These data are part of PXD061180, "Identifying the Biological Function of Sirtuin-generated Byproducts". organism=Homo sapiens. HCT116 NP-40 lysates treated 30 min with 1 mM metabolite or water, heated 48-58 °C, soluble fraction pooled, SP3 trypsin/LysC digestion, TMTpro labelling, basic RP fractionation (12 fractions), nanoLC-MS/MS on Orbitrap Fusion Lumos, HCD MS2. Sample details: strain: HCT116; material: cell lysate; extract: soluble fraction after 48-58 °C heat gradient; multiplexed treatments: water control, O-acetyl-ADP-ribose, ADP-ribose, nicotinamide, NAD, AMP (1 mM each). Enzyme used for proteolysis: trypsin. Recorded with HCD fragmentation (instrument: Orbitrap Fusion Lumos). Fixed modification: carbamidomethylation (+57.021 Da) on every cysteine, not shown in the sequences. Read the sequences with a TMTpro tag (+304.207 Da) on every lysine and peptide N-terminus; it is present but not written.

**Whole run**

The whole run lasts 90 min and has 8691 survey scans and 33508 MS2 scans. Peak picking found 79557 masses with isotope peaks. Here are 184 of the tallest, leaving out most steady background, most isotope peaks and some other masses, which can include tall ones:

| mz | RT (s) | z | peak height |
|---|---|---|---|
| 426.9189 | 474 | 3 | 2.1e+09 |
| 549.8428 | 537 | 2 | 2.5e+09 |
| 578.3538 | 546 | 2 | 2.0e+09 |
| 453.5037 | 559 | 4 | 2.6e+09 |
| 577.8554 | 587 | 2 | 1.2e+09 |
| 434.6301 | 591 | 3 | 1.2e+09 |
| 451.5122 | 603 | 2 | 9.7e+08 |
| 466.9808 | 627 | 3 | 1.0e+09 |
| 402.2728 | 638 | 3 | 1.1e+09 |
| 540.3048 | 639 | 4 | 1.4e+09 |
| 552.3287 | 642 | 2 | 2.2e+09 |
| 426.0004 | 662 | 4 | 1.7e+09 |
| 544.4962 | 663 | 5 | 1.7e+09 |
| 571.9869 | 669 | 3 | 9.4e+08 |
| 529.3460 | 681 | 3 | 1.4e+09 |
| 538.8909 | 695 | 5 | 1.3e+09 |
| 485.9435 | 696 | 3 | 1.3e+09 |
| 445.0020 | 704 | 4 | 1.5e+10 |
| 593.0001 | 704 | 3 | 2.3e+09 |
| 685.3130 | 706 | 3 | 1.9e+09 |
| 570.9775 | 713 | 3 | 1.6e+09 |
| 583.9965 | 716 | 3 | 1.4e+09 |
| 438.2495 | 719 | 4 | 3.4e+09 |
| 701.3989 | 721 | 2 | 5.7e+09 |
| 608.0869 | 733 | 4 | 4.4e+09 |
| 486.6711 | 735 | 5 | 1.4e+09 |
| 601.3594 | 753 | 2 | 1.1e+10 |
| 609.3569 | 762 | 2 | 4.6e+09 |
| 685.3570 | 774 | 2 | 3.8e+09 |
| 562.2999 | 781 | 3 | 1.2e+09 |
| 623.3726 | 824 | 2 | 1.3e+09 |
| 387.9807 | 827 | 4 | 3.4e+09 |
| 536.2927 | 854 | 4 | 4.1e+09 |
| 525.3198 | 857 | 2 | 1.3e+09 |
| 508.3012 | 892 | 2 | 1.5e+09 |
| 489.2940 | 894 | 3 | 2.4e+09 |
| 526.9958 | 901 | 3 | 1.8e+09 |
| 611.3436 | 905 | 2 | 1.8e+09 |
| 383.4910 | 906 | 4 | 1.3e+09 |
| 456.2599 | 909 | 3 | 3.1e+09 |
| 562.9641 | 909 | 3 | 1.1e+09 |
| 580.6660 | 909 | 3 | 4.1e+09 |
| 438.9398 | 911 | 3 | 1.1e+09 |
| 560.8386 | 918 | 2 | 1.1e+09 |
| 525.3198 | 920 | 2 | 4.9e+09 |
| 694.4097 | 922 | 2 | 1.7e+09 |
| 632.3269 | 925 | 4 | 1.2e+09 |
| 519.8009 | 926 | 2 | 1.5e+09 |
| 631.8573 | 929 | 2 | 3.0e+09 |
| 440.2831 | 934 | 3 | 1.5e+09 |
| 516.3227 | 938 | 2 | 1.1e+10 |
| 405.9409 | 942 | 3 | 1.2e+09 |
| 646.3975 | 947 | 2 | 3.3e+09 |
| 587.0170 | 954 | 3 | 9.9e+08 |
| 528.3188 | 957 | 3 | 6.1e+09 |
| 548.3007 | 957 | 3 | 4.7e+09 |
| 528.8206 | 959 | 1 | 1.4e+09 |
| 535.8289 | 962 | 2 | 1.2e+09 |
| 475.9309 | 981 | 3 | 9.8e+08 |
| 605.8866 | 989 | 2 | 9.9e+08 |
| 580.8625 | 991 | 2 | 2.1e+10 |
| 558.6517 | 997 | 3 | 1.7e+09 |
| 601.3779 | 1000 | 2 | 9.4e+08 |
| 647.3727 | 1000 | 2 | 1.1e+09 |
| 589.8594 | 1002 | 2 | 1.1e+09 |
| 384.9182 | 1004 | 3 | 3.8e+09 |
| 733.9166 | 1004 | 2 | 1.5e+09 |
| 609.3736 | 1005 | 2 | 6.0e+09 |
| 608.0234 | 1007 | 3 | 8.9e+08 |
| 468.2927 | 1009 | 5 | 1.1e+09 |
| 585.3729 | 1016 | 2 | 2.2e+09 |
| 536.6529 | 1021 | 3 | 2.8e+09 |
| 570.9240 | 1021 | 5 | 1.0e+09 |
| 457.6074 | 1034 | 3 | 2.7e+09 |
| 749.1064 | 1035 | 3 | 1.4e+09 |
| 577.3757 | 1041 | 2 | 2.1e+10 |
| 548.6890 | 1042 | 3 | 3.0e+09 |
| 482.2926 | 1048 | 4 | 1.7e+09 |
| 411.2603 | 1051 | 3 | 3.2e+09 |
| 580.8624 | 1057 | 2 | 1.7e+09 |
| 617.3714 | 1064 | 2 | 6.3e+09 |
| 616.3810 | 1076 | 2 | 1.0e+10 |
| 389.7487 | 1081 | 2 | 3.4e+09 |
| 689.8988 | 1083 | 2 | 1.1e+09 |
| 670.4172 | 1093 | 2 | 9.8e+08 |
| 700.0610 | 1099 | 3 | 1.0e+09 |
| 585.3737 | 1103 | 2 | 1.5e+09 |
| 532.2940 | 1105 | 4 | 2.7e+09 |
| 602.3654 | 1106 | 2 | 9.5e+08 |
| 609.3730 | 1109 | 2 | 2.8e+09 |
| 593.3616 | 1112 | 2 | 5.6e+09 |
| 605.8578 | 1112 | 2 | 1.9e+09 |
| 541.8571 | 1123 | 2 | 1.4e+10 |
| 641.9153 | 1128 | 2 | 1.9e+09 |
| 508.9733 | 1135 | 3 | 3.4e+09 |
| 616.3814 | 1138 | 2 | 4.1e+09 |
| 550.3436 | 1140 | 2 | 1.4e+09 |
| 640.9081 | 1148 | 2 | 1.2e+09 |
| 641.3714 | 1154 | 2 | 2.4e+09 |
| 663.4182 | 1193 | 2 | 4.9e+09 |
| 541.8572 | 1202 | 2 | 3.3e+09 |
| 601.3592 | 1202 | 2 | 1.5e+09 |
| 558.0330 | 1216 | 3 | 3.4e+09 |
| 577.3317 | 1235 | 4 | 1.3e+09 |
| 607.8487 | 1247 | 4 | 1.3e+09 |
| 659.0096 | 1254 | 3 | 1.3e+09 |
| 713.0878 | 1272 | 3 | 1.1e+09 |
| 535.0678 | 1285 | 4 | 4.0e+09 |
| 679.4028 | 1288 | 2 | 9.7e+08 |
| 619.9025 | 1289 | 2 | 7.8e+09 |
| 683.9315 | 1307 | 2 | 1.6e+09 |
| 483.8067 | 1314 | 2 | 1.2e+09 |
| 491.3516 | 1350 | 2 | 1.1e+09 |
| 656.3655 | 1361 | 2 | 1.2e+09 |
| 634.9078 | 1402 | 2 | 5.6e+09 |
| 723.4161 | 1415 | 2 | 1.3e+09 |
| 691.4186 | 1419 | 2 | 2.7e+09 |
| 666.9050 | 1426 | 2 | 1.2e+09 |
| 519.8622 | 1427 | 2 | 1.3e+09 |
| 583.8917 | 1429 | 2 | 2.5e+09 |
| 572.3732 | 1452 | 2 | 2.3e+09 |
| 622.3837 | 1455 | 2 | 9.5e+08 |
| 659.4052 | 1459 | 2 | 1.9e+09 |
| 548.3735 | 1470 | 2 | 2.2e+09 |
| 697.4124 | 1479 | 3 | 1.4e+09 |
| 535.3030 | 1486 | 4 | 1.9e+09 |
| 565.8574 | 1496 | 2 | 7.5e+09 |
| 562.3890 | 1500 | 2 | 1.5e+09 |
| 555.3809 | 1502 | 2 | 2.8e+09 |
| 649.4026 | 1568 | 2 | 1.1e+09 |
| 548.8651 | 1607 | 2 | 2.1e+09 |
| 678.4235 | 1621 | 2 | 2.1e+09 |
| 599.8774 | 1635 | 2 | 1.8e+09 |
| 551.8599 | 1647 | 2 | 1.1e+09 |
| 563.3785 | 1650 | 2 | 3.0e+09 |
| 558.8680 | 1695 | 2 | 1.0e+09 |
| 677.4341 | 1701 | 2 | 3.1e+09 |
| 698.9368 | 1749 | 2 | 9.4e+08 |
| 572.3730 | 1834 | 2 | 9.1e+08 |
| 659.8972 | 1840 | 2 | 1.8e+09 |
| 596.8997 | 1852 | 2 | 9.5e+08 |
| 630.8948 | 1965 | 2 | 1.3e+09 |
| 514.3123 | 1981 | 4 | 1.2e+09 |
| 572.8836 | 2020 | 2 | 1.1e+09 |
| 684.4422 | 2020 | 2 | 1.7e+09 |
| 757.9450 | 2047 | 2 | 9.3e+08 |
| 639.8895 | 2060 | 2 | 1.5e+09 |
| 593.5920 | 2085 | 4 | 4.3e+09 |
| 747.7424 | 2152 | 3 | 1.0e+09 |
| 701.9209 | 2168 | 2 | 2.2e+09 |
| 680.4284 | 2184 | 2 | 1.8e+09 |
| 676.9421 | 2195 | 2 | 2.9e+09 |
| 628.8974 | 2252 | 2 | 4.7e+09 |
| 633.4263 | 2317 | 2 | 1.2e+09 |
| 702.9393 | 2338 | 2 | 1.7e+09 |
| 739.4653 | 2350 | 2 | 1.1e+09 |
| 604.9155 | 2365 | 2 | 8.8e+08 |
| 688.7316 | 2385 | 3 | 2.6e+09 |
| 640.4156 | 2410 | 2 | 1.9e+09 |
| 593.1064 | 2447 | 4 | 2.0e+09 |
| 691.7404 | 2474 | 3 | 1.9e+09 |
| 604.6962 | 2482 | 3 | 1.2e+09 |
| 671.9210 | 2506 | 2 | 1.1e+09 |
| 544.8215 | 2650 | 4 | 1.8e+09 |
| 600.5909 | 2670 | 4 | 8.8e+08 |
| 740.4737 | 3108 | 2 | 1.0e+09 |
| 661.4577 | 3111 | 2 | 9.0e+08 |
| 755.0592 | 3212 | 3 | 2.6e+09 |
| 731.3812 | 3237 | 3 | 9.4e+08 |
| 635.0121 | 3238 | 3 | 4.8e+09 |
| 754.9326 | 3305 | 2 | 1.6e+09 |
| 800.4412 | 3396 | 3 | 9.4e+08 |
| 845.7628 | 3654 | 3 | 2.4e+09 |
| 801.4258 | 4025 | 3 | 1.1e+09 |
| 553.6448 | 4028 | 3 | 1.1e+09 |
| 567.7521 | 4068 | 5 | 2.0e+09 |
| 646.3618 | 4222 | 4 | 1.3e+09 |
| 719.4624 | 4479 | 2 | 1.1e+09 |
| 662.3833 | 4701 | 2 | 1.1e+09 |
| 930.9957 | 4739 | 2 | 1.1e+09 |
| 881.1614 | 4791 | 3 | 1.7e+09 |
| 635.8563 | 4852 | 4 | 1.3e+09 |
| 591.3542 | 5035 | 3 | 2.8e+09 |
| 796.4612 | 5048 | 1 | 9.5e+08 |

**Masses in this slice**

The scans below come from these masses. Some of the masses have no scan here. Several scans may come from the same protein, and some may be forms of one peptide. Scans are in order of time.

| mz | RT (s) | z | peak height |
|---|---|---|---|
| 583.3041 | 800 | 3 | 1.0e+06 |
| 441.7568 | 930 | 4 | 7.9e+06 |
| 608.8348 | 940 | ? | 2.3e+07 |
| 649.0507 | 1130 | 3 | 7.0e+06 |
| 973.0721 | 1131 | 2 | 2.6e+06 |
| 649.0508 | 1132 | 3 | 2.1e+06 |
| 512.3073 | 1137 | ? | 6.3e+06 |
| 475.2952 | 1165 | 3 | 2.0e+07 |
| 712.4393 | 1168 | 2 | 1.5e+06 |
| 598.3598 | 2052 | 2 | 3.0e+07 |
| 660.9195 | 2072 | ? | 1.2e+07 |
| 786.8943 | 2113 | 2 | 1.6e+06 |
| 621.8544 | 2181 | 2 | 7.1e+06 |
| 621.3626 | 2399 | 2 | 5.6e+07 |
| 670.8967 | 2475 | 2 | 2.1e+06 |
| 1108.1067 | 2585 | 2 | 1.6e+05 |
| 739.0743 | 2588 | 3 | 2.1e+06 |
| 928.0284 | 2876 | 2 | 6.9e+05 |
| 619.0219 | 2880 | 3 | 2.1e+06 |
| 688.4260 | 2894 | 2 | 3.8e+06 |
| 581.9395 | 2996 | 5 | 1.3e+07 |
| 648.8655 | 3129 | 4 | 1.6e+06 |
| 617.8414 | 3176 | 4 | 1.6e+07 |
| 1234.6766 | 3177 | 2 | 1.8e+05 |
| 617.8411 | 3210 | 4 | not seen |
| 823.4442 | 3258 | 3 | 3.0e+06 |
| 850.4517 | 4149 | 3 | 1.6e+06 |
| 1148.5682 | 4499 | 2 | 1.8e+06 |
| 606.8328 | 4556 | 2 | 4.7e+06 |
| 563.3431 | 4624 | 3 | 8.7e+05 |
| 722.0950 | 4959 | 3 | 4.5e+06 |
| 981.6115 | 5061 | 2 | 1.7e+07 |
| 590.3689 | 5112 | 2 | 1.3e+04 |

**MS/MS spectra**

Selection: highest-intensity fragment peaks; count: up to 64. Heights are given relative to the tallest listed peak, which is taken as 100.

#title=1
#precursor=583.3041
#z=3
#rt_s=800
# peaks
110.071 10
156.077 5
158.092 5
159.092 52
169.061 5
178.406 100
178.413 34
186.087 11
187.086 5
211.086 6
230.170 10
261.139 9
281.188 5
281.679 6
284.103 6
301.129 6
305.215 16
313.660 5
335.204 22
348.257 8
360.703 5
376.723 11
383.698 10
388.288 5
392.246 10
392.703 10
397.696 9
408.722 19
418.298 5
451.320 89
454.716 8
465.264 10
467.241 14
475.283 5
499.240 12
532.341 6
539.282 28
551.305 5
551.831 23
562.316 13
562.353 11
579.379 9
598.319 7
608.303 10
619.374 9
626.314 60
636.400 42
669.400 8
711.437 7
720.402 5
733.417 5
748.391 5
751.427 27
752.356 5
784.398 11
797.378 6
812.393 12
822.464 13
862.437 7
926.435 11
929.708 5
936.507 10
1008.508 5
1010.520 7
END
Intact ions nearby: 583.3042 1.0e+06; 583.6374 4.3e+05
Ion assignments: 451.320 [y1] | 626.314 [b3] | 159.092 [immonium W] | 636.400 [y3] | 539.282 [b2] | 751.427 [y4] | 305.215 [whole tag] | 822.464 [y5] | 562.316 [b3-CH4SO] | 812.393 [b4] | 562.353 [y2-NH3] | 186.087 [internal NA] | 784.398 [a4] | 926.435 [b5] | 608.303 [b3-H2O] | 392.246 [b1] | 936.507 [y6] | 579.379 [y2] | 619.374 [y3-NH3] | 598.319 [a3] | 862.437 [b5-CH4SO] | 301.129 [internal WN] | 281.679 [y2-NH3++] | 475.283 [b2-CH4SO] | 158.092 [internal NA-CO] | 748.391 [b4-CH4SO] | 733.417 [y4-H2O]
Assignment: SM[Oxidation]SWNADGQK
P(correct): 99%
Source protein: WD repeat-containing protein 35 (WDR35, Q9P2L0)

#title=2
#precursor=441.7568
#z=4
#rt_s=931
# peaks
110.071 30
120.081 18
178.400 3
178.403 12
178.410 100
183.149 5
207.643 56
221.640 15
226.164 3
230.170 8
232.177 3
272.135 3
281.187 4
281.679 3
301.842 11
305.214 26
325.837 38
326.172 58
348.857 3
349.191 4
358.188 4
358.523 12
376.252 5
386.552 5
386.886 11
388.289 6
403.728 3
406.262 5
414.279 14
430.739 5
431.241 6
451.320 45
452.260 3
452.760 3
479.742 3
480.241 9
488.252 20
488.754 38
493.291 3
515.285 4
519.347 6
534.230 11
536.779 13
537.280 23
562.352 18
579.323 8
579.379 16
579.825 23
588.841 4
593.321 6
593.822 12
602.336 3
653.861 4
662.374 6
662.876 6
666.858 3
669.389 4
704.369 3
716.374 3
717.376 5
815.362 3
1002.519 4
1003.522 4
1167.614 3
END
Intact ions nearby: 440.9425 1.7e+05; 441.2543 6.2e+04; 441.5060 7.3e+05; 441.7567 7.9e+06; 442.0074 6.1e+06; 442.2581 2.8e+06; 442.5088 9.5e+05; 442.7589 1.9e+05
Ion assignments: 326.172 [internal DPL] | 451.320 [y1] | 325.837 [b5+++] | 110.071 [immonium H] | 305.214 [whole tag] | 579.825 [y7-NH3++] | 488.252 [b5++] | 120.081 [immonium F] | 562.352 [y2-NH3] | 579.379 [y2] | 221.640 [b1++] | 414.279 [a1] | 536.779 [b6++] | 534.230 [internal FDRD] | 593.321 [b7++] | 430.739 [b4++] | 358.188 [b6+++] | 479.742 [b5-NH3++] | 281.679 [y2-NH3++] | 226.164 [y1++] | 704.369 [b3] | 1167.614 [b7-H2O]
Assignment: HFDRDPLQK
P(correct): 99%
Source protein: GMP synthase [glutamine-hydrolyzing] (GMPS, P49915)

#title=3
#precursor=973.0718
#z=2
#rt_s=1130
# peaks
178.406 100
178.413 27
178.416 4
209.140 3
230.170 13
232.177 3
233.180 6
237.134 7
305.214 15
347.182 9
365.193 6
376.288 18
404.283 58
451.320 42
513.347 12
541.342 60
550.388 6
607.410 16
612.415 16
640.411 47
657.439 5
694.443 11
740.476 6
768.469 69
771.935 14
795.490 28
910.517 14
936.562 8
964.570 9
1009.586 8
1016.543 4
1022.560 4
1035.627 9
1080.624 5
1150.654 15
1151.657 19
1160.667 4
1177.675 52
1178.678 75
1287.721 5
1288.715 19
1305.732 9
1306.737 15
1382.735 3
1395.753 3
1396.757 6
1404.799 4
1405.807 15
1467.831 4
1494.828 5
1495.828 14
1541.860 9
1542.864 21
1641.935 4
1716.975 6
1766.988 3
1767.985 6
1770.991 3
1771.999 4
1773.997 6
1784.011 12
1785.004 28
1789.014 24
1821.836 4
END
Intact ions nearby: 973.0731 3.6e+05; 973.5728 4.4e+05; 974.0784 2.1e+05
Ion assignments: 1178.678 [y9 isotope] | 768.469 [b4] | 541.342 [b2] | 404.283 [b1] | 1177.675 [y9] | 640.411 [b3] | 451.320 [y1] | 795.490 [y5] | 1288.715 [y10-NH3] | 1151.657 [b8 isotope] | 376.288 [a1] | 607.410 [y3] | 612.415 [a3] | 305.214 [whole tag] | 1150.654 [b8] | 910.517 [y6] | 513.347 [a2] | 694.443 [y4] | 1035.627 [b7] | 1541.860 [y12] | 1305.732 [y10] | 936.562 [b6] | 1009.586 [y7] | 237.134 [internal HV] | 550.388 [y2] | 740.476 [a4] | 365.193 [internal HVQ] | 1287.721 [y10-H2O] | 1080.624 [y8] | 1494.828 [b12] | 1404.799 [y11] | 209.140 [internal HV-CO] | 1395.753 [b11]
Assignment: VHVQPAVDTSGVK
P(correct): 99%
Source protein: Filamin-C (FLNC, Q14315)

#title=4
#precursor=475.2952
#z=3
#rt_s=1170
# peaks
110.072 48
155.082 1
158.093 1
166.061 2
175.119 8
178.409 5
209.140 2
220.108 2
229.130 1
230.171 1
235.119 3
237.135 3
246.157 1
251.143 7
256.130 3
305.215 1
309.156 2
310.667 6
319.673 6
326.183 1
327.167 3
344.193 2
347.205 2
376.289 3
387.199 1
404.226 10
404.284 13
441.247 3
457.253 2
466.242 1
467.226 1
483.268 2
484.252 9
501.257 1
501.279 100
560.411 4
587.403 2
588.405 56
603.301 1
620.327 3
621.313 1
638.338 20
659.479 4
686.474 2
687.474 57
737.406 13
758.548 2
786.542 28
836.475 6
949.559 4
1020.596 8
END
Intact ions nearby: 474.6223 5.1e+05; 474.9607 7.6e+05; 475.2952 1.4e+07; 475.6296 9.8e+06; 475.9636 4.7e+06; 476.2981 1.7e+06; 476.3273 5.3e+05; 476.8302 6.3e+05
Ion assignments: 501.279 [y5] | 687.474 [b4] | 588.405 [b3] | 110.072 [immonium H] | 786.542 [b5] | 638.338 [y6] | 737.406 [y7] | 404.284 [b1] | 404.226 [y4] | 484.252 [y5-NH3] | 1020.596 [y10] | 175.119 [y1] | 251.143 [y5++] | 836.475 [y8] | 319.673 [y6++] | 310.667 [y6-H2O++] | 659.479 [a4] | 560.411 [a3] | 949.559 [y9] | 235.119 [internal HP] | 237.135 [internal VH] | 327.167 [internal PGTA] | 256.130 [internal PGT] | 376.289 [a1] | 620.327 [y6-H2O] | 758.548 [a5] | 483.268 [y5-H2O] | 209.140 [internal VH-CO] | 347.205 [y3] | 246.157 [y2] | 387.199 [y4-NH3] | 158.093 [y1-NH3] | 155.082 [internal PG] | 229.130 [y2-NH3] | 621.313 [y6-NH3] | 305.215 [whole tag]
Assignment: VALVVHPGTAR
P(correct): 99%
Source protein: Syntaxin-4 (STX4, Q12846)

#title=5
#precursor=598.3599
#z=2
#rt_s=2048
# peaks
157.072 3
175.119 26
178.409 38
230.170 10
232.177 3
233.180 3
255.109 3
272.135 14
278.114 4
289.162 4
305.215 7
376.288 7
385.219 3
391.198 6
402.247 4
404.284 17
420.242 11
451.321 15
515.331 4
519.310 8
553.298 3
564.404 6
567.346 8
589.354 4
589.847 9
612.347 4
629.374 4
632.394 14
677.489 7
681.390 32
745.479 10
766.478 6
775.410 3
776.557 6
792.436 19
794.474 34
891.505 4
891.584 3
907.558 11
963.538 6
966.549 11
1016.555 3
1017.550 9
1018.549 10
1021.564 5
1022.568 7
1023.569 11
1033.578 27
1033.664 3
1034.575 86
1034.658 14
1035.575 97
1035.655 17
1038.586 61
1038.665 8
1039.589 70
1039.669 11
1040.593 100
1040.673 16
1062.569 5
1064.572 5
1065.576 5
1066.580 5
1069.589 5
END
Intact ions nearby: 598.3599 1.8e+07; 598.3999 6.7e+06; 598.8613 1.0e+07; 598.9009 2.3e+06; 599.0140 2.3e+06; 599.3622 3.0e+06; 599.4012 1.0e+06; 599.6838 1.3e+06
Ion assignments: 794.474 [b4] | 681.390 [b3] | 175.119 [y1] | 792.436 [y6] | 404.284 [b1] | 272.135 [y2-NH3] | 907.558 [b5] | 589.847 [precursor-NH3++] | 567.346 [b2] | 376.288 [a1] | 305.215 [whole tag] | 766.478 [a4] | 391.198 [internal YNL] | 612.347 [y5-NH3] | 289.162 [y2] | 629.374 [y5] | 589.354 [precursor-H2O++] | 402.247 [y3] | 515.331 [y4] | 385.219 [y3-NH3] | 775.410 [y6-NH3]
Assignment: VYNLINR
P(correct): 99%
Source protein: TRAF2 and NCK-interacting protein kinase (TNIK, Q9UKE5)

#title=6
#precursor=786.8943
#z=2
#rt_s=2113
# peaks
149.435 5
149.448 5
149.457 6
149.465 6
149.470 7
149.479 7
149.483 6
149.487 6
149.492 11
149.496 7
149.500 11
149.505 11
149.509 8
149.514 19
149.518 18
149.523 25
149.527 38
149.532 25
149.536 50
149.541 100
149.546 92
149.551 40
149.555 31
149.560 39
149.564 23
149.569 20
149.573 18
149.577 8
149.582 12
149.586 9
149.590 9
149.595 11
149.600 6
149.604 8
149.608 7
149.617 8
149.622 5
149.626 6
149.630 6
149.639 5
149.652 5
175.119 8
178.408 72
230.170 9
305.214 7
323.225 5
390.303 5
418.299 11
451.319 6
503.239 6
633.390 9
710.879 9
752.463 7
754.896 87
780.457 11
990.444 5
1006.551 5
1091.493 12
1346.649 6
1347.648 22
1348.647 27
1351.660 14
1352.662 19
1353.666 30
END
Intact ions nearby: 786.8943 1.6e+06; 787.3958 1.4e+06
Ion assignments: 754.896 [precursor-CH4SO++] | 1091.493 [y9-CH4SO] | 780.457 [b4] | 418.299 [b1] | 633.390 [b3] | 175.119 [y1] | 305.214 [whole tag] | 752.463 [a4] | 503.239 [y4-CH4SO] | 390.303 [a1] | 1006.551 [b6] | 990.444 [y8-CH4SO]
Assignment: LTNFPEMM[Oxidation]NR
P(correct): 50%
Competing matches: LTNFPEM[Oxidation]MNR (prob. 35%)
Source protein: COP9 signalosome complex subunit 2 (COPS2, P61201)

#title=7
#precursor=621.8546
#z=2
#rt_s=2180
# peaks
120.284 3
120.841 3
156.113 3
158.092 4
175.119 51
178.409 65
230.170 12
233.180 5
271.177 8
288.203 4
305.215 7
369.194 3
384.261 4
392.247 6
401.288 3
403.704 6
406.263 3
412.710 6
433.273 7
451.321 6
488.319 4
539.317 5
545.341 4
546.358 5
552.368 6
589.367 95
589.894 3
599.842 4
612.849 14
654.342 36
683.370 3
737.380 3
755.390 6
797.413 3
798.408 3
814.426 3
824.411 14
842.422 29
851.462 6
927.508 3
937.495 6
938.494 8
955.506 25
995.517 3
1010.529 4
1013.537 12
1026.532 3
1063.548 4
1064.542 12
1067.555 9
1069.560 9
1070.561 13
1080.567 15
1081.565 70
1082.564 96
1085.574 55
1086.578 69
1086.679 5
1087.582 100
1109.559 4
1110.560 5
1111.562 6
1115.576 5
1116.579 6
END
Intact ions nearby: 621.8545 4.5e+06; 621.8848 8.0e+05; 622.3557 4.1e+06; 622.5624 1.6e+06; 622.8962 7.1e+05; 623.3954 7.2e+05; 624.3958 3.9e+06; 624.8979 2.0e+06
Ion assignments: 589.367 [y5] | 175.119 [y1] | 654.342 [b3] | 842.422 [b5] | 955.506 [b6] | 824.411 [b5-H2O] | 612.849 [precursor-H2O++] | 271.177 [y2-NH3] | 305.215 [whole tag] | 392.247 [b1] | 937.495 [b6-H2O] | 755.390 [b4] | 851.462 [y7] | 539.317 [b2] | 288.203 [y2] | 488.319 [y4] | 158.092 [y1-NH3] | 384.261 [y3-NH3] | 927.508 [a6] | 814.426 [a5] | 737.380 [b4-H2O] | 401.288 [y3]
Assignment: SFDTSLIR
P(correct): 99%
Source protein: Renin receptor (ATP6AP2, O75787)

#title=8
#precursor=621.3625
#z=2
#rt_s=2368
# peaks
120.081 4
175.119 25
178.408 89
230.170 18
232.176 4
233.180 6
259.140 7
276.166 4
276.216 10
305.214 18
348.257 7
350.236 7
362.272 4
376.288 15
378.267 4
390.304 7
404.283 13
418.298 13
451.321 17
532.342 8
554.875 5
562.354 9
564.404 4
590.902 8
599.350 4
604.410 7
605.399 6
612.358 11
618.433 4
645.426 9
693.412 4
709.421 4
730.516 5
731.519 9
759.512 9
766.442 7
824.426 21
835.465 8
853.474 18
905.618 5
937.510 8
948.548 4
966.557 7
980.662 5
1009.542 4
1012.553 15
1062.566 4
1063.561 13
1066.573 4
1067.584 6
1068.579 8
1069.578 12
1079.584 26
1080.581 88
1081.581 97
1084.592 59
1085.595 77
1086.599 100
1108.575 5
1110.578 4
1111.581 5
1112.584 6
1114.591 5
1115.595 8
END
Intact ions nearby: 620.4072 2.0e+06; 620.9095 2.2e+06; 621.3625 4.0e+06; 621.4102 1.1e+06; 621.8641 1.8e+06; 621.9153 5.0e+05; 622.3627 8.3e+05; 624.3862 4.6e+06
Ion assignments: 175.119 [y1] | 824.426 [y8] | 853.474 [b6] | 305.214 [whole tag] | 418.298 [b1] | 612.358 [precursor-H2O++] | 562.354 [b3] | 835.465 [b6-H2O] | 259.140 [y2-NH3] | 966.557 [b7] | 766.442 [b5] | 390.304 [a1] | 120.081 [immonium F] | 709.421 [b4] | 276.166 [y2] | 948.548 [b7-H2O]
Assignment: LGSFGSITR
P(correct): 90%
Source protein: Filamin-C (FLNC, Q14315)

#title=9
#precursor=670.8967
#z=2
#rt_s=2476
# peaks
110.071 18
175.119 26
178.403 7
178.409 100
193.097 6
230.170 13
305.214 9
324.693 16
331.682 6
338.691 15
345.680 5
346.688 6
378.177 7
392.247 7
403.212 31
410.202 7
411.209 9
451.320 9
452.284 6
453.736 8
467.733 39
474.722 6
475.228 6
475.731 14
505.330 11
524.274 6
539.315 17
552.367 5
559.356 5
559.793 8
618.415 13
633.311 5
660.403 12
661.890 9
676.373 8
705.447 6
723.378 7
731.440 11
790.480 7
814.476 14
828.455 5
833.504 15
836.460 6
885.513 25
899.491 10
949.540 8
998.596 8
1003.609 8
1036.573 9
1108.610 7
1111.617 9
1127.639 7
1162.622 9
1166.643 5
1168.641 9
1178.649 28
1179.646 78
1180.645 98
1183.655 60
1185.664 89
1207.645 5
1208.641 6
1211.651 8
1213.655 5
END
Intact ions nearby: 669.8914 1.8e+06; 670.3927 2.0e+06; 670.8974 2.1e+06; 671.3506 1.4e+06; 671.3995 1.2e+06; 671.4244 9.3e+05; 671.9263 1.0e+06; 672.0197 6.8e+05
Ion assignments: 175.119 [y1] | 833.504 [b5] | 618.415 [b3] | 505.330 [b2] | 661.890 [precursor-H2O++] | 305.214 [whole tag] | 949.540 [y8] | 1003.609 [b7] | 723.378 [y6] | 378.177 [y3-NH3] | 392.247 [b1] | 836.460 [y7] | 705.447 [b4]
Assignment: SLISQIGYR
P(correct): 90%
Source protein: Nucleus accumbens-associated protein 2 (NACC2, Q96BF6)

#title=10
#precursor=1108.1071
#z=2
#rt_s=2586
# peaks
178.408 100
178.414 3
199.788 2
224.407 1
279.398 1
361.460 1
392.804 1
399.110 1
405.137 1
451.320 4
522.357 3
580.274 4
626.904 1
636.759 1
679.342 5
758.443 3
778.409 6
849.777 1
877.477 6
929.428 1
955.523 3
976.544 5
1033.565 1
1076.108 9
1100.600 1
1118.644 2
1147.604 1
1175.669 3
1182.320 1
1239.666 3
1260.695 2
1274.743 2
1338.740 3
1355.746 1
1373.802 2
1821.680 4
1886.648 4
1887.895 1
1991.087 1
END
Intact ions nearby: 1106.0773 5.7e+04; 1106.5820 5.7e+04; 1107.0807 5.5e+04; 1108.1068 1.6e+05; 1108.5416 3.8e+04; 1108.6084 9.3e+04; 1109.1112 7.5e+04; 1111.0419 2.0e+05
Ion assignments: 1076.108 [precursor-CH4SO++] | 778.409 [b4] | 877.477 [b5] | 679.342 [b3] | 976.544 [b6] | 451.320 [y1] | 580.274 [b2] | 1175.669 [y11-CH4SO] | 1239.666 [y11] | 522.357 [y2] | 955.523 [y7] | 1338.740 [y12] | 1373.802 [y13-CH4SO] | 1274.743 [y12-CH4SO] | 1260.695 [b10] | 1118.644 [y10-CH4SO] | 1033.565 [b7] | 1147.604 [b9]
Assignment: CDVVVVGGGISGM[Oxidation]AAAK
P(correct): 99%
Source protein: Amine oxidase [flavin-containing] B (MAOB, P27338)

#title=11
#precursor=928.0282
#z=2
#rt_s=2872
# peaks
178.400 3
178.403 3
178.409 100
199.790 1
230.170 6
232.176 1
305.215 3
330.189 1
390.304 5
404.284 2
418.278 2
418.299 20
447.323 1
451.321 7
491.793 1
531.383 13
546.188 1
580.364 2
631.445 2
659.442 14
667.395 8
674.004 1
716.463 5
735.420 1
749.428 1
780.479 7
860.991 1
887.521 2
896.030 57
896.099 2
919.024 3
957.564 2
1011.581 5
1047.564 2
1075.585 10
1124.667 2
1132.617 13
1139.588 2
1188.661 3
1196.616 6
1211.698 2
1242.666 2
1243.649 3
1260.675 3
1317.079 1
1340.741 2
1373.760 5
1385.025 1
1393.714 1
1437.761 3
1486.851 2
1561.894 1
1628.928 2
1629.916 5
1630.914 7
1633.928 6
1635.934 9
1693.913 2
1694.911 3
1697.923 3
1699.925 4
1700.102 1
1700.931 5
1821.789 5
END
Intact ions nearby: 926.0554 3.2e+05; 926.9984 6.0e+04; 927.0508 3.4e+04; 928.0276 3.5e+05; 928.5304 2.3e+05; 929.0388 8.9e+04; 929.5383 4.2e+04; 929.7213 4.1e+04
Ion assignments: 896.030 [precursor-CH4SO++] | 418.299 [b1] | 659.442 [b3] | 1132.617 [y8-CH4SO] | 531.383 [b2] | 1075.585 [b7] | 667.395 [y3] | 451.321 [y1] | 780.479 [y4] | 1196.616 [y8] | 1011.581 [b7-CH4SO] | 390.304 [a1] | 716.463 [b4] | 1373.760 [y10-CH4SO] | 305.215 [whole tag] | 1260.675 [y9-CH4SO] | 1437.761 [y10] | 1188.661 [b8] | 919.024 [precursor-H2O++] | 1124.667 [b8-CH4SO] | 1340.741 [b10-CH4SO] | 631.445 [a3] | 580.364 [y2] | 1211.698 [b9-CH4SO] | 1139.588 [y7]
Assignment: LLQGPM[Oxidation]DISEK
P(correct): 99%
Source protein: tRNA endonuclease ANKZF1 (ANKZF1, Q9H8Y5)

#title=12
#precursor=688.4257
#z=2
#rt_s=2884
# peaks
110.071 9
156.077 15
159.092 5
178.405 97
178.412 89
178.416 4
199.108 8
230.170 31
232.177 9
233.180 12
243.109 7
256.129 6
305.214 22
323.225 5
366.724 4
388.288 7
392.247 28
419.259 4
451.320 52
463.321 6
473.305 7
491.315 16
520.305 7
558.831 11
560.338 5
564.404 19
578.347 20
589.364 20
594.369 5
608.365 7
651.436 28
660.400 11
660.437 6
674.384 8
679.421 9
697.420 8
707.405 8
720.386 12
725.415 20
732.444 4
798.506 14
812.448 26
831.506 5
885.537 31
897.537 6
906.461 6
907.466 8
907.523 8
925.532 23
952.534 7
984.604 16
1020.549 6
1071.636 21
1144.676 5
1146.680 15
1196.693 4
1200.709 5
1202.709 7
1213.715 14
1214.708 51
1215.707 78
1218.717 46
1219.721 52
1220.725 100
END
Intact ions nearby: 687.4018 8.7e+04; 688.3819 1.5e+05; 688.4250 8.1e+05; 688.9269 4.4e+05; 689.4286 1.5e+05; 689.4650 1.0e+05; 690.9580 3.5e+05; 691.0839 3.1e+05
Ion assignments: 451.320 [y1] | 885.537 [y5] | 392.247 [b1] | 651.436 [y3] | 812.448 [b5] | 925.532 [b6] | 305.214 [whole tag] | 725.415 [b4] | 578.347 [b3] | 564.404 [y2] | 984.604 [y6] | 491.315 [b2] | 798.506 [y4] | 679.421 [precursor-H2O++] | 697.420 [a4] | 907.523 [b6-H2O] | 707.405 [b4-H2O] | 473.305 [b2-H2O] | 463.321 [a2] | 897.537 [a6] | 560.338 [b3-H2O]
Assignment: SVSFSLK
P(correct): 99%
Source protein: Origin recognition complex subunit 2 (ORC2, Q13416)

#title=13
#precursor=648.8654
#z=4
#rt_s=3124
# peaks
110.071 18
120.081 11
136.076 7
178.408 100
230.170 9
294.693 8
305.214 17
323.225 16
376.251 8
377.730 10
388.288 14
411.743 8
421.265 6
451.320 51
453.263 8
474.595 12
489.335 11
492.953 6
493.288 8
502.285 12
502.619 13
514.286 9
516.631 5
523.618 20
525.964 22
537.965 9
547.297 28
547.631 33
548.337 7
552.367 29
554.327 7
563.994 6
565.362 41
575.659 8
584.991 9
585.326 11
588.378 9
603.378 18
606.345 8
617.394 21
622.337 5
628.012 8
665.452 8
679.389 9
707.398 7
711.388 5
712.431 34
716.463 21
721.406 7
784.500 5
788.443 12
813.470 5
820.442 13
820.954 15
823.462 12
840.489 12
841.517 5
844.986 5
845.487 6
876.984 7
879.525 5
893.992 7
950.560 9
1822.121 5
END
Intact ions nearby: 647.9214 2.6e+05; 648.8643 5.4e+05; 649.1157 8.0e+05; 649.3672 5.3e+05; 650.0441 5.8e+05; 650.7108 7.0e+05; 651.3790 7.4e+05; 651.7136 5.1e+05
Ion assignments: no assignments
Assignment: no peptide assigned

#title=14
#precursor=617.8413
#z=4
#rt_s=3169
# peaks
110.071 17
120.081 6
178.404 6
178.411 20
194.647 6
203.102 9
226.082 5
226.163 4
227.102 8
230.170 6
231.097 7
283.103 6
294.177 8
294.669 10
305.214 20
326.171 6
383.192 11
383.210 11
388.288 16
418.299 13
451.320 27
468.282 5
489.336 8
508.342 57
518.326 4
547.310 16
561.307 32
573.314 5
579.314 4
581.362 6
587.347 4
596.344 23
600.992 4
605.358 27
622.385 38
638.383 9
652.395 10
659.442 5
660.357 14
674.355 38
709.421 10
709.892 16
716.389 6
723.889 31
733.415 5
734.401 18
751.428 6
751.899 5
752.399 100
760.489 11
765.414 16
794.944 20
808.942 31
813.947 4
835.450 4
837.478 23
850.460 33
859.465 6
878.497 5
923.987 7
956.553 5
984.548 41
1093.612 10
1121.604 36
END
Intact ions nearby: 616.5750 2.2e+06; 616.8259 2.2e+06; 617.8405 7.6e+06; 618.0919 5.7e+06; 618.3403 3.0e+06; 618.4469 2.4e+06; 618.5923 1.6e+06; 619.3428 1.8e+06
Ion assignments: 752.399 [b11++] | 508.342 [y2] | 984.548 [b6] | 674.355 [b9++] | 622.385 [y3] | 1121.604 [b7] | 850.460 [b13-H2O++] | 561.307 [b7++] | 723.889 [b10++] | 808.942 [b12++] | 451.320 [y1] | 605.358 [y3-NH3] | 837.478 [b5] | 305.214 [whole tag] | 734.401 [y4-NH3] | 110.071 [immonium H] | 418.299 [b1] | 383.192 [internal PEVG] | 709.421 [b4] | 1093.612 [a7] | 203.102 [internal TE-CO] | 638.383 [b3] | 227.102 [internal PE] | 231.097 [internal TE] | 923.987 [b14++] | 326.171 [internal PEV] | 859.465 [b13++] | 581.362 [b2] | 751.428 [y4] | 120.081 [immonium F] | 956.553 [a6] | 733.415 [y4-H2O] | 226.163 [y1++] | 835.450 [y5-NH3]
Assignment: LYGAQFHPEVGLTENGK
P(correct): 99%
Source protein: GMP synthase [glutamine-hydrolyzing] (GMPS, P49915)

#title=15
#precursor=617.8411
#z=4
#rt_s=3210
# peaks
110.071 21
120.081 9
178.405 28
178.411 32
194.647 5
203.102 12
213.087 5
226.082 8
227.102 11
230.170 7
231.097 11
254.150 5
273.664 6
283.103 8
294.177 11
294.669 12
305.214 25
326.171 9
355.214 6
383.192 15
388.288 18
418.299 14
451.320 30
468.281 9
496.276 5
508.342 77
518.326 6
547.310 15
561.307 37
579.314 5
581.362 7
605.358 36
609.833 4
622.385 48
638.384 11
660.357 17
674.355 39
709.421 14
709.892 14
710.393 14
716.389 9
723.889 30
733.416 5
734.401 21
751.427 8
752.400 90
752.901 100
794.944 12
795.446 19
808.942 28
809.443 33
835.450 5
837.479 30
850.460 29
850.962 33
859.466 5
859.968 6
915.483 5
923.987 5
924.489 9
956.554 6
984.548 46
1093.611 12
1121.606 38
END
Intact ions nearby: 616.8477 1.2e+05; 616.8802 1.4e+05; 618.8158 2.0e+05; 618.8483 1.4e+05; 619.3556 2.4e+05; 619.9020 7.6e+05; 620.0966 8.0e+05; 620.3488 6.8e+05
The same precursor as scan 14. Shared peaks include that scan's b11++, b12++, b13++, b14++, y1, y2, y3 and y4.
Ion assignments: 752.901 [b11++ isotope] | 752.400 [b11++] | 508.342 [y2] | 622.385 [y3] | 984.548 [b6] | 674.355 [b9++] | 1121.606 [b7] | 561.307 [b7++] | 605.358 [y3-NH3] | 809.443 [b12++ isotope] | 850.962 [b13-H2O++ isotope] | 837.479 [b5] | 451.320 [y1] | 723.889 [b10++] | 850.460 [b13-H2O++] | 808.942 [b12++] | 305.214 [whole tag] | 110.071 [immonium H] | 734.401 [y4-NH3] | 383.192 [internal PEVG] | 709.421 [b4] | 418.299 [b1] | 203.102 [internal TE-CO] | 1093.611 [a7] | 638.384 [b3] | 227.102 [internal PE] | 231.097 [internal TE] | 326.171 [internal PEV] | 924.489 [b14++ isotope] | 120.081 [immonium F] | 751.427 [y4] | 581.362 [b2] | 859.968 [b13++ isotope] | 956.554 [a6] | 923.987 [b14++] | 859.466 [b13++] | 835.450 [y5-NH3] | 213.087 [internal TE-H2O] | 733.416 [y4-H2O] | 496.276 [internal PEVGL] | 609.833 [b8++]
Assignment: LYGAQFHPEVGLTENGK
P(correct): 99%
Source protein: GMP synthase [glutamine-hydrolyzing] (GMPS, P49915)

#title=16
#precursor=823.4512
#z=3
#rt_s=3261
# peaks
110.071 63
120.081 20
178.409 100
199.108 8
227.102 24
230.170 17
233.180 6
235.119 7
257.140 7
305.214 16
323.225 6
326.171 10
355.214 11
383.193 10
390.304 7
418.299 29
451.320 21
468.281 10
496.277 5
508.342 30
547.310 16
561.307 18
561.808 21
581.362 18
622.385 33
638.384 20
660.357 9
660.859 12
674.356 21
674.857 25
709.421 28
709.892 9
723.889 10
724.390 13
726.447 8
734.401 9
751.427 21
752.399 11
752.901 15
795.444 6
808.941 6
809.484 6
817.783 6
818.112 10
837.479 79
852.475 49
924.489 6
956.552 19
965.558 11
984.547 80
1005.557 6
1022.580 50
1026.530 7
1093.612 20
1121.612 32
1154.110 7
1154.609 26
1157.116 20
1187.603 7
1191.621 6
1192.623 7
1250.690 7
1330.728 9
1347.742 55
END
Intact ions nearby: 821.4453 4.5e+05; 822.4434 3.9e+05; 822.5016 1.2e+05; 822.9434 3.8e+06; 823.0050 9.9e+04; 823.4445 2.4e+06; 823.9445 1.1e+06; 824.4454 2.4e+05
The same neutral mass as scan 15, at another charge. Shared peaks include that scan's b9++, b10++, b11++, b12++, y1, y2, y3 and y4.
Ion assignments: 984.547 [b6] | 837.479 [b5] | 110.071 [immonium H] | 1347.742 [y10] | 1022.580 [y7] | 852.475 [y5] | 622.385 [y3] | 1121.612 [b7] | 508.342 [y2] | 418.299 [b1] | 709.421 [b4] | 674.857 [b9++ isotope] | 227.102 [internal PE] | 674.356 [b9++] | 751.427 [y4] | 451.320 [y1] | 561.808 [b7++ isotope] | 120.081 [immonium F] | 638.384 [b3] | 1093.612 [a7] | 956.552 [a6] | 581.362 [b2] | 561.307 [b7++] | 305.214 [whole tag] | 752.901 [b11++ isotope] | 724.390 [b10++ isotope] | 965.558 [y6] | 752.399 [b11++] | 326.171 [internal PEV] | 723.889 [b10++] | 818.112 [precursor-NH3+++ isotope] | 383.193 [internal PEVG] | 734.401 [y4-NH3] | 1330.728 [y10-NH3] | 199.108 [internal PE-CO] | 390.304 [a1] | 1250.690 [y9] | 235.119 [internal HP] | 808.941 [b12++] | 809.484 [a5] | 817.783 [precursor-NH3+++] | 1005.557 [y7-NH3] | 496.277 [internal PEVGL]
Assignment: LYGAQFHPEVGLTENGK
P(correct): 99%
Source protein: GMP synthase [glutamine-hydrolyzing] (GMPS, P49915)

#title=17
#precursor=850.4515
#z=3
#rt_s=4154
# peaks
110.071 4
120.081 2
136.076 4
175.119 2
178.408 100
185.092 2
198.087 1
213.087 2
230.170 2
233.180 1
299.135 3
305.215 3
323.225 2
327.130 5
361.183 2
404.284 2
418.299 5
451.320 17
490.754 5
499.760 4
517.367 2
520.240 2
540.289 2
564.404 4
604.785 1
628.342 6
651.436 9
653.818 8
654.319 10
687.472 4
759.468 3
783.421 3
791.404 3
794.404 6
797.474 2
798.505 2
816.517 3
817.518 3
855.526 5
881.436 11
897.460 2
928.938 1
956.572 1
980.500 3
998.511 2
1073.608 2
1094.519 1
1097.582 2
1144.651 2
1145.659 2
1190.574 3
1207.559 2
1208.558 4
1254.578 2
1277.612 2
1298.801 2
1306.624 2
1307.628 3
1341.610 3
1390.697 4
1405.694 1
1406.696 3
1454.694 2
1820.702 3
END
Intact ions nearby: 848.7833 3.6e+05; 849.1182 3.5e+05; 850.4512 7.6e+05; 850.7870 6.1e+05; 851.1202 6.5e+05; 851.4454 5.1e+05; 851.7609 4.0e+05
Ion assignments: 451.320 [y1] | 881.436 [b5] | 651.436 [y3] | 794.404 [b4] | 327.130 [internal PDN] | 855.526 [y5] | 418.299 [b1] | 564.404 [y2] | 305.215 [whole tag] | 1307.628 [b9 isotope] | 798.505 [y4] | 1306.624 [b9] | 1207.559 [b8] | 120.081 [immonium F] | 1145.659 [y8 isotope] | 1144.651 [y8] | 1405.694 [b10] | 956.572 [y6]
Assignment: LCSESPDNVVSTTGFSIK
P(correct): 99%
Source protein: ADP-ribosylation factor-like protein 15 (ARL15, Q9NXU5)

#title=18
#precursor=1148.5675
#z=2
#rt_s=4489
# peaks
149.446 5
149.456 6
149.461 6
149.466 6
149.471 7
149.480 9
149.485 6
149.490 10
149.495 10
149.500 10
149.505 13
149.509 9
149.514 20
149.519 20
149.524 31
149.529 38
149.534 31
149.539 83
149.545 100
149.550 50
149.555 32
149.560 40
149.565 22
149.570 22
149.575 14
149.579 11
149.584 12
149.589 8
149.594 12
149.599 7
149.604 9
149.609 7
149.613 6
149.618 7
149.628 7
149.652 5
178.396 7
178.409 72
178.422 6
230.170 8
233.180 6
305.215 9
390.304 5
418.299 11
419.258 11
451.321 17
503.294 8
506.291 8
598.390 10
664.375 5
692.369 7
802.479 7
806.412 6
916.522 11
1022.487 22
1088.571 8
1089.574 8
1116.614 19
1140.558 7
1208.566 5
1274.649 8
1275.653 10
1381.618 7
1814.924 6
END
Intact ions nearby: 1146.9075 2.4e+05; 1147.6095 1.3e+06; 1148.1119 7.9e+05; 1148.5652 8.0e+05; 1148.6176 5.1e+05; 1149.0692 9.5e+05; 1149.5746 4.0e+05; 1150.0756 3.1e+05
Ion assignments: no assignments
Assignment: no reliable match

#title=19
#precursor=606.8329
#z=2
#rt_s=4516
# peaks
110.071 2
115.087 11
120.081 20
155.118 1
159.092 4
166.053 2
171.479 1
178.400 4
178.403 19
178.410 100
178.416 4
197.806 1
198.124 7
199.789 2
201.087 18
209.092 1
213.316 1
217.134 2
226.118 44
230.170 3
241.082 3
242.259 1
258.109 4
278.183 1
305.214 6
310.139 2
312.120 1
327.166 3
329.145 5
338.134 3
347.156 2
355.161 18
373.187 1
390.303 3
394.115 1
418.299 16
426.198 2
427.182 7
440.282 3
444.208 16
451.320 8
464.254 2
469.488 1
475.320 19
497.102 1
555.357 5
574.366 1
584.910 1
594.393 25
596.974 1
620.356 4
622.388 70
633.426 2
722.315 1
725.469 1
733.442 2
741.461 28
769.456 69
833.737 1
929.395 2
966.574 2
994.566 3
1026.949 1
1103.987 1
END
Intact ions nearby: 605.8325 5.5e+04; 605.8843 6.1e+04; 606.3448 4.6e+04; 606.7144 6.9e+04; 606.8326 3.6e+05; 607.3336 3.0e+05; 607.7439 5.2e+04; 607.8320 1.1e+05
Ion assignments: 622.388 [b3] | 769.456 [b4] | 226.118 [internal PQ] | 741.461 [a4] | 594.393 [a3] | 120.081 [immonium F] | 475.320 [b2] | 355.161 [internal PQE] | 201.087 [y2-H2O] | 418.299 [b1] | 444.208 [y4] | 198.124 [internal PQ-CO] | 427.182 [y4-NH3] | 305.214 [whole tag] | 329.145 [y3-H2O] | 258.109 [internal QE] | 994.566 [b6] | 390.303 [a1] | 426.198 [y4-H2O] | 347.156 [y3] | 966.574 [a6] | 373.187 [internal FPQ]
Assignment: LGFFPQEA
P(correct): 99%
Source protein: Guanine nucleotide exchange factor for Rab-3A (RAB3IL1, Q8TBN0)

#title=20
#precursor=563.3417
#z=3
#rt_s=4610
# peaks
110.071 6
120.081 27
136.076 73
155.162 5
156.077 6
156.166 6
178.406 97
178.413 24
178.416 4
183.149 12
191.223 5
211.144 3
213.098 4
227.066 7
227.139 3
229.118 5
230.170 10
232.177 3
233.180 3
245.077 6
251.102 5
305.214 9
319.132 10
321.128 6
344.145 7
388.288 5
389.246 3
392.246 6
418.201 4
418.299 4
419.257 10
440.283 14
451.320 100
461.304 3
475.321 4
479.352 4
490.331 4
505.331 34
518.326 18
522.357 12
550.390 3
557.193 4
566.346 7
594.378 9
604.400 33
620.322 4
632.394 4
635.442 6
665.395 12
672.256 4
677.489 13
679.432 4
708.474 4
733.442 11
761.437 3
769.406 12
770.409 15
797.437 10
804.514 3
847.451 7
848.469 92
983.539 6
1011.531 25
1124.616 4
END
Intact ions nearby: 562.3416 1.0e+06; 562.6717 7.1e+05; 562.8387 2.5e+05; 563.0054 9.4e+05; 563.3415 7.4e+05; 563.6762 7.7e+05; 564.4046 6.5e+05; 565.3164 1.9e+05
Ion assignments: 451.320 [y1] | 848.469 [b5] | 136.076 [immonium Y] | 505.331 [b2] | 604.400 [b3] | 1011.531 [b6] | 677.489 [y3] | 733.442 [b4] | 305.214 [whole tag] | 344.145 [internal VED] | 227.066 [internal ED-H2O] | 392.246 [b1] | 983.539 [a6] | 245.077 [internal ED] | 229.118 [internal VE] | 1124.616 [b7]
Assignment: SIVEDYLLK
P(correct): 99%
Source protein: Pleckstrin homology domain-containing family G member 3 (PLEKHG3, A1L390)

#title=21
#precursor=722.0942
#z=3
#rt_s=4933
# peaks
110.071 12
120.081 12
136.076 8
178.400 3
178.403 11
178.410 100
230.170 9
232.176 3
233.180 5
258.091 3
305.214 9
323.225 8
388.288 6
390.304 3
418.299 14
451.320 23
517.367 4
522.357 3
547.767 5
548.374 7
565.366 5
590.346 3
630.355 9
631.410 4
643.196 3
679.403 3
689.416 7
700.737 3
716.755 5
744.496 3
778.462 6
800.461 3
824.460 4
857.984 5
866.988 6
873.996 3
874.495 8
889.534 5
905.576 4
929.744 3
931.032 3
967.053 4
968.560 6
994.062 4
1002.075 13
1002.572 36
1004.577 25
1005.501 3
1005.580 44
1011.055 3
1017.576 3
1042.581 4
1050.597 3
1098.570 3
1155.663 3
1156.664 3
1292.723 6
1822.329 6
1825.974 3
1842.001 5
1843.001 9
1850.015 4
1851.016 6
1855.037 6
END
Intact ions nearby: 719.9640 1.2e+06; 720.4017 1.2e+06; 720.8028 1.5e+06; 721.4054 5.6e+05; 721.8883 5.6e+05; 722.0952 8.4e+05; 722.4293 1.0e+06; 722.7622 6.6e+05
Ion assignments: 451.320 [y1] | 418.299 [b1] | 110.071 [immonium H] | 305.214 [whole tag] | 630.355 [b8++] | 1292.723 [y8] | 565.366 [y2] | 517.367 [b2] | 824.460 [y11++] | 905.576 [y5] | 1042.581 [y6] | 631.410 [b3] | 1156.664 [y7 isotope] | 390.304 [a1] | 679.403 [y3] | 744.496 [b4] | 800.461 [b11++] | 873.996 [y12++] | 1155.663 [y7]
Assignment: LVNLQHLDLLNNK with a sodium ion in place of a proton (+21.982 Da) (unlocalised)
P(correct): 90%
Source protein: Leucine-rich repeat-containing protein 59 (LRRC59, Q96AG4)

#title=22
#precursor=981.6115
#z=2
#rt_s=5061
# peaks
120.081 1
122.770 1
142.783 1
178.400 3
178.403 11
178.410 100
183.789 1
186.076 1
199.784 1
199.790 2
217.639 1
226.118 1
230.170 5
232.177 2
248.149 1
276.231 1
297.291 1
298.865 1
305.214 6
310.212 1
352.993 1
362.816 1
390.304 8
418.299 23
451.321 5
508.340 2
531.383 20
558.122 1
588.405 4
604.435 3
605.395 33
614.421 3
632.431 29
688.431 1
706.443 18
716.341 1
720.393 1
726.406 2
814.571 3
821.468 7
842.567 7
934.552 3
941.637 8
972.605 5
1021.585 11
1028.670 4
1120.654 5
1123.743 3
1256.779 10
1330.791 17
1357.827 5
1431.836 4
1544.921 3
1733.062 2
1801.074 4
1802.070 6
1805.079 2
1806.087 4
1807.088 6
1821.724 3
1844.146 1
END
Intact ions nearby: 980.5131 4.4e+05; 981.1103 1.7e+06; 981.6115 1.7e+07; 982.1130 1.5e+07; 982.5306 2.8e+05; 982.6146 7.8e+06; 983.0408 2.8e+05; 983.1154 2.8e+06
Ion assignments: 605.395 [y3] | 632.431 [b3] | 418.299 [b1] | 531.383 [b2] | 706.443 [y4] | 1330.791 [y10] | 1021.585 [y7] | 1256.779 [b9] | 390.304 [a1] | 941.637 [b6] | 842.567 [b5] | 821.468 [y5] | 305.214 [whole tag] | 1357.827 [b10] | 972.605 [precursor-H2O++] | 1120.654 [y8] | 451.321 [y1] | 1028.670 [b7] | 1431.836 [y11] | 614.421 [b3-H2O] | 1123.743 [b8-H2O] | 934.552 [y6] | 1544.921 [y12] | 604.435 [a3] | 814.571 [a5] | 508.340 [y2] | 310.212 [internal PLV] | 688.431 [y4-H2O]
Assignment: ILTPLVSLDTPGK
P(correct): 99%
Source protein: Glyoxalase domain-containing protein 4 (GLOD4, Q9HC38)

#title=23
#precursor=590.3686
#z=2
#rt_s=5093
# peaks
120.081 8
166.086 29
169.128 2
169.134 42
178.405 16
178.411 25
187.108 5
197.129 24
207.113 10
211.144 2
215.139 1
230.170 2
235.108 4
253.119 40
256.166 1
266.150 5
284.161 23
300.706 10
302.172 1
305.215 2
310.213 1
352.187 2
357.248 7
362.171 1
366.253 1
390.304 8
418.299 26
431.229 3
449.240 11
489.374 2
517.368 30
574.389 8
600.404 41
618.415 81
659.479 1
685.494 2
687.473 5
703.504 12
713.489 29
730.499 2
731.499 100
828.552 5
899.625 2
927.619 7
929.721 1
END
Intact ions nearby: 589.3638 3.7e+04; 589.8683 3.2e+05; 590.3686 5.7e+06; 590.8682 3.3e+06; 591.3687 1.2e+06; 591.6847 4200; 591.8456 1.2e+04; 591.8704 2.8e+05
Ion assignments: 731.499 [b4] | 618.415 [b3] | 169.134 [internal PV-CO] | 600.404 [b3-H2O] | 253.119 [y2] | 517.368 [b2] | 713.489 [b4-H2O] | 166.086 [y1] | 418.299 [b1] | 197.129 [internal PV] | 284.161 [internal PVS] | 703.504 [a4] | 449.240 [y4] | 390.304 [a1] | 120.081 [immonium F] | 927.619 [b6] | 266.150 [internal PVS-H2O] | 828.552 [b5] | 187.108 [internal VS] | 235.108 [y2-H2O] | 431.229 [y4-H2O] | 899.625 [a6] | 305.215 [whole tag] | 352.187 [y3] | 489.374 [a2] | 211.144 [internal LP] | 310.213 [internal LPV] | 215.139 [internal TL]
Assignment: LVTLPVSF
P(correct): 99%
Source protein: Leucine-rich repeat-containing protein 59 (LRRC59, Q96AG4)

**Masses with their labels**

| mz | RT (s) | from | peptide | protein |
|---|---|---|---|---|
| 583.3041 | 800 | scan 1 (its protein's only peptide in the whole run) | SM[Oxidation]SWNADGQK | WDR35 (rests on one peptide) |
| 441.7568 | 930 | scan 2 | HFDRDPLQK | GMPS |
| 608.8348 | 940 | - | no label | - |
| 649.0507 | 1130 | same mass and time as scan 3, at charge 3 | VHVQPAVDTSGVK | FLNC |
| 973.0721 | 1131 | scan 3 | VHVQPAVDTSGVK | FLNC |
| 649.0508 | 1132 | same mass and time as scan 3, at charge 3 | VHVQPAVDTSGVK | FLNC |
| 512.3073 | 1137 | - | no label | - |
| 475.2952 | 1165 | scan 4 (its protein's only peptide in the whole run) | VALVVHPGTAR | STX4 (rests on one peptide) |
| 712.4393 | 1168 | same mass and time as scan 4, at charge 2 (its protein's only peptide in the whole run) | VALVVHPGTAR | STX4 (rests on one peptide) |
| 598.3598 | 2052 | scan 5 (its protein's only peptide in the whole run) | VYNLINR | TNIK (rests on one peptide) |
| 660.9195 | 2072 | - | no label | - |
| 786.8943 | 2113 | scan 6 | LTNFPEMM[Oxidation]NR (site uncertain) | COPS2 |
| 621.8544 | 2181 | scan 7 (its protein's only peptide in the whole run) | SFDTSLIR | ATP6AP2 (rests on one peptide) |
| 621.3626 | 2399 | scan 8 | LGSFGSITR | FLNC |
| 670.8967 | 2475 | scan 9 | SLISQIGYR | NACC2 |
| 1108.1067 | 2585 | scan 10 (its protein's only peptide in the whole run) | CDVVVVGGGISGM[Oxidation]AAAK | MAOB (rests on one peptide) |
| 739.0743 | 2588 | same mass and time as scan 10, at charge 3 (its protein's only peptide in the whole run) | CDVVVVGGGISGM[Oxidation]AAAK | MAOB (rests on one peptide) |
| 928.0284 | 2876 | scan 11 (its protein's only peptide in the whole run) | LLQGPM[Oxidation]DISEK | ANKZF1 (rests on one peptide) |
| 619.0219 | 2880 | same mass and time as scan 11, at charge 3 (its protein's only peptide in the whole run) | LLQGPM[Oxidation]DISEK | ANKZF1 (rests on one peptide) |
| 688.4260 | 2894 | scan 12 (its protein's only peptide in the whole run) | SVSFSLK | ORC2 (rests on one peptide) |
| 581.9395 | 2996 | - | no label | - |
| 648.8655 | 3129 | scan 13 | no label | - |
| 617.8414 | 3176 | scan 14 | LYGAQFHPEVGLTENGK | GMPS |
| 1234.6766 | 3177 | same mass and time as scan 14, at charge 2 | LYGAQFHPEVGLTENGK | GMPS |
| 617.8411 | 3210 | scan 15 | LYGAQFHPEVGLTENGK | GMPS |
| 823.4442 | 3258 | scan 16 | LYGAQFHPEVGLTENGK | GMPS |
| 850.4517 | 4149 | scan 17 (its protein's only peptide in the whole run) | LCSESPDNVVSTTGFSIK | ARL15 (rests on one peptide) |
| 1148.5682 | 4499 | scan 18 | no label | - |
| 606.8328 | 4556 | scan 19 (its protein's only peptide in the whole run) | LGFFPQEA | RAB3IL1 (rests on one peptide) |
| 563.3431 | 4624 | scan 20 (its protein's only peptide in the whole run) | SIVEDYLLK | PLEKHG3 (rests on one peptide) |
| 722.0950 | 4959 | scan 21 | LVNLQHLDLLNNK, carrying a sodium ion in place of a proton (+21.982 Da) at an undetermined site | LRRC59 |
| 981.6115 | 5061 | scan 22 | ILTPLVSLDTPGK | GLOD4 |
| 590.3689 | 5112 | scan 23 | LVTLPVSF | LRRC59 |

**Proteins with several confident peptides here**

- Scans 2, 14, 15 and 16: 2 peptides of GMP synthase [glutamine-hydrolyzing] (GMPS, P49915). These scans cover residues 184-200 and 619-627 of its 693 residues.
- Scans 3 and 8: 2 peptides of Filamin-C (FLNC, Q14315). These scans cover residues 1242-1254 and 2231-2239 of its 2725 residues.
- Scans 21 and 23: 2 peptides of Leucine-rich repeat-containing protein 59 (LRRC59, Q96AG4). These scans cover residues 84-104 of its 307 residues.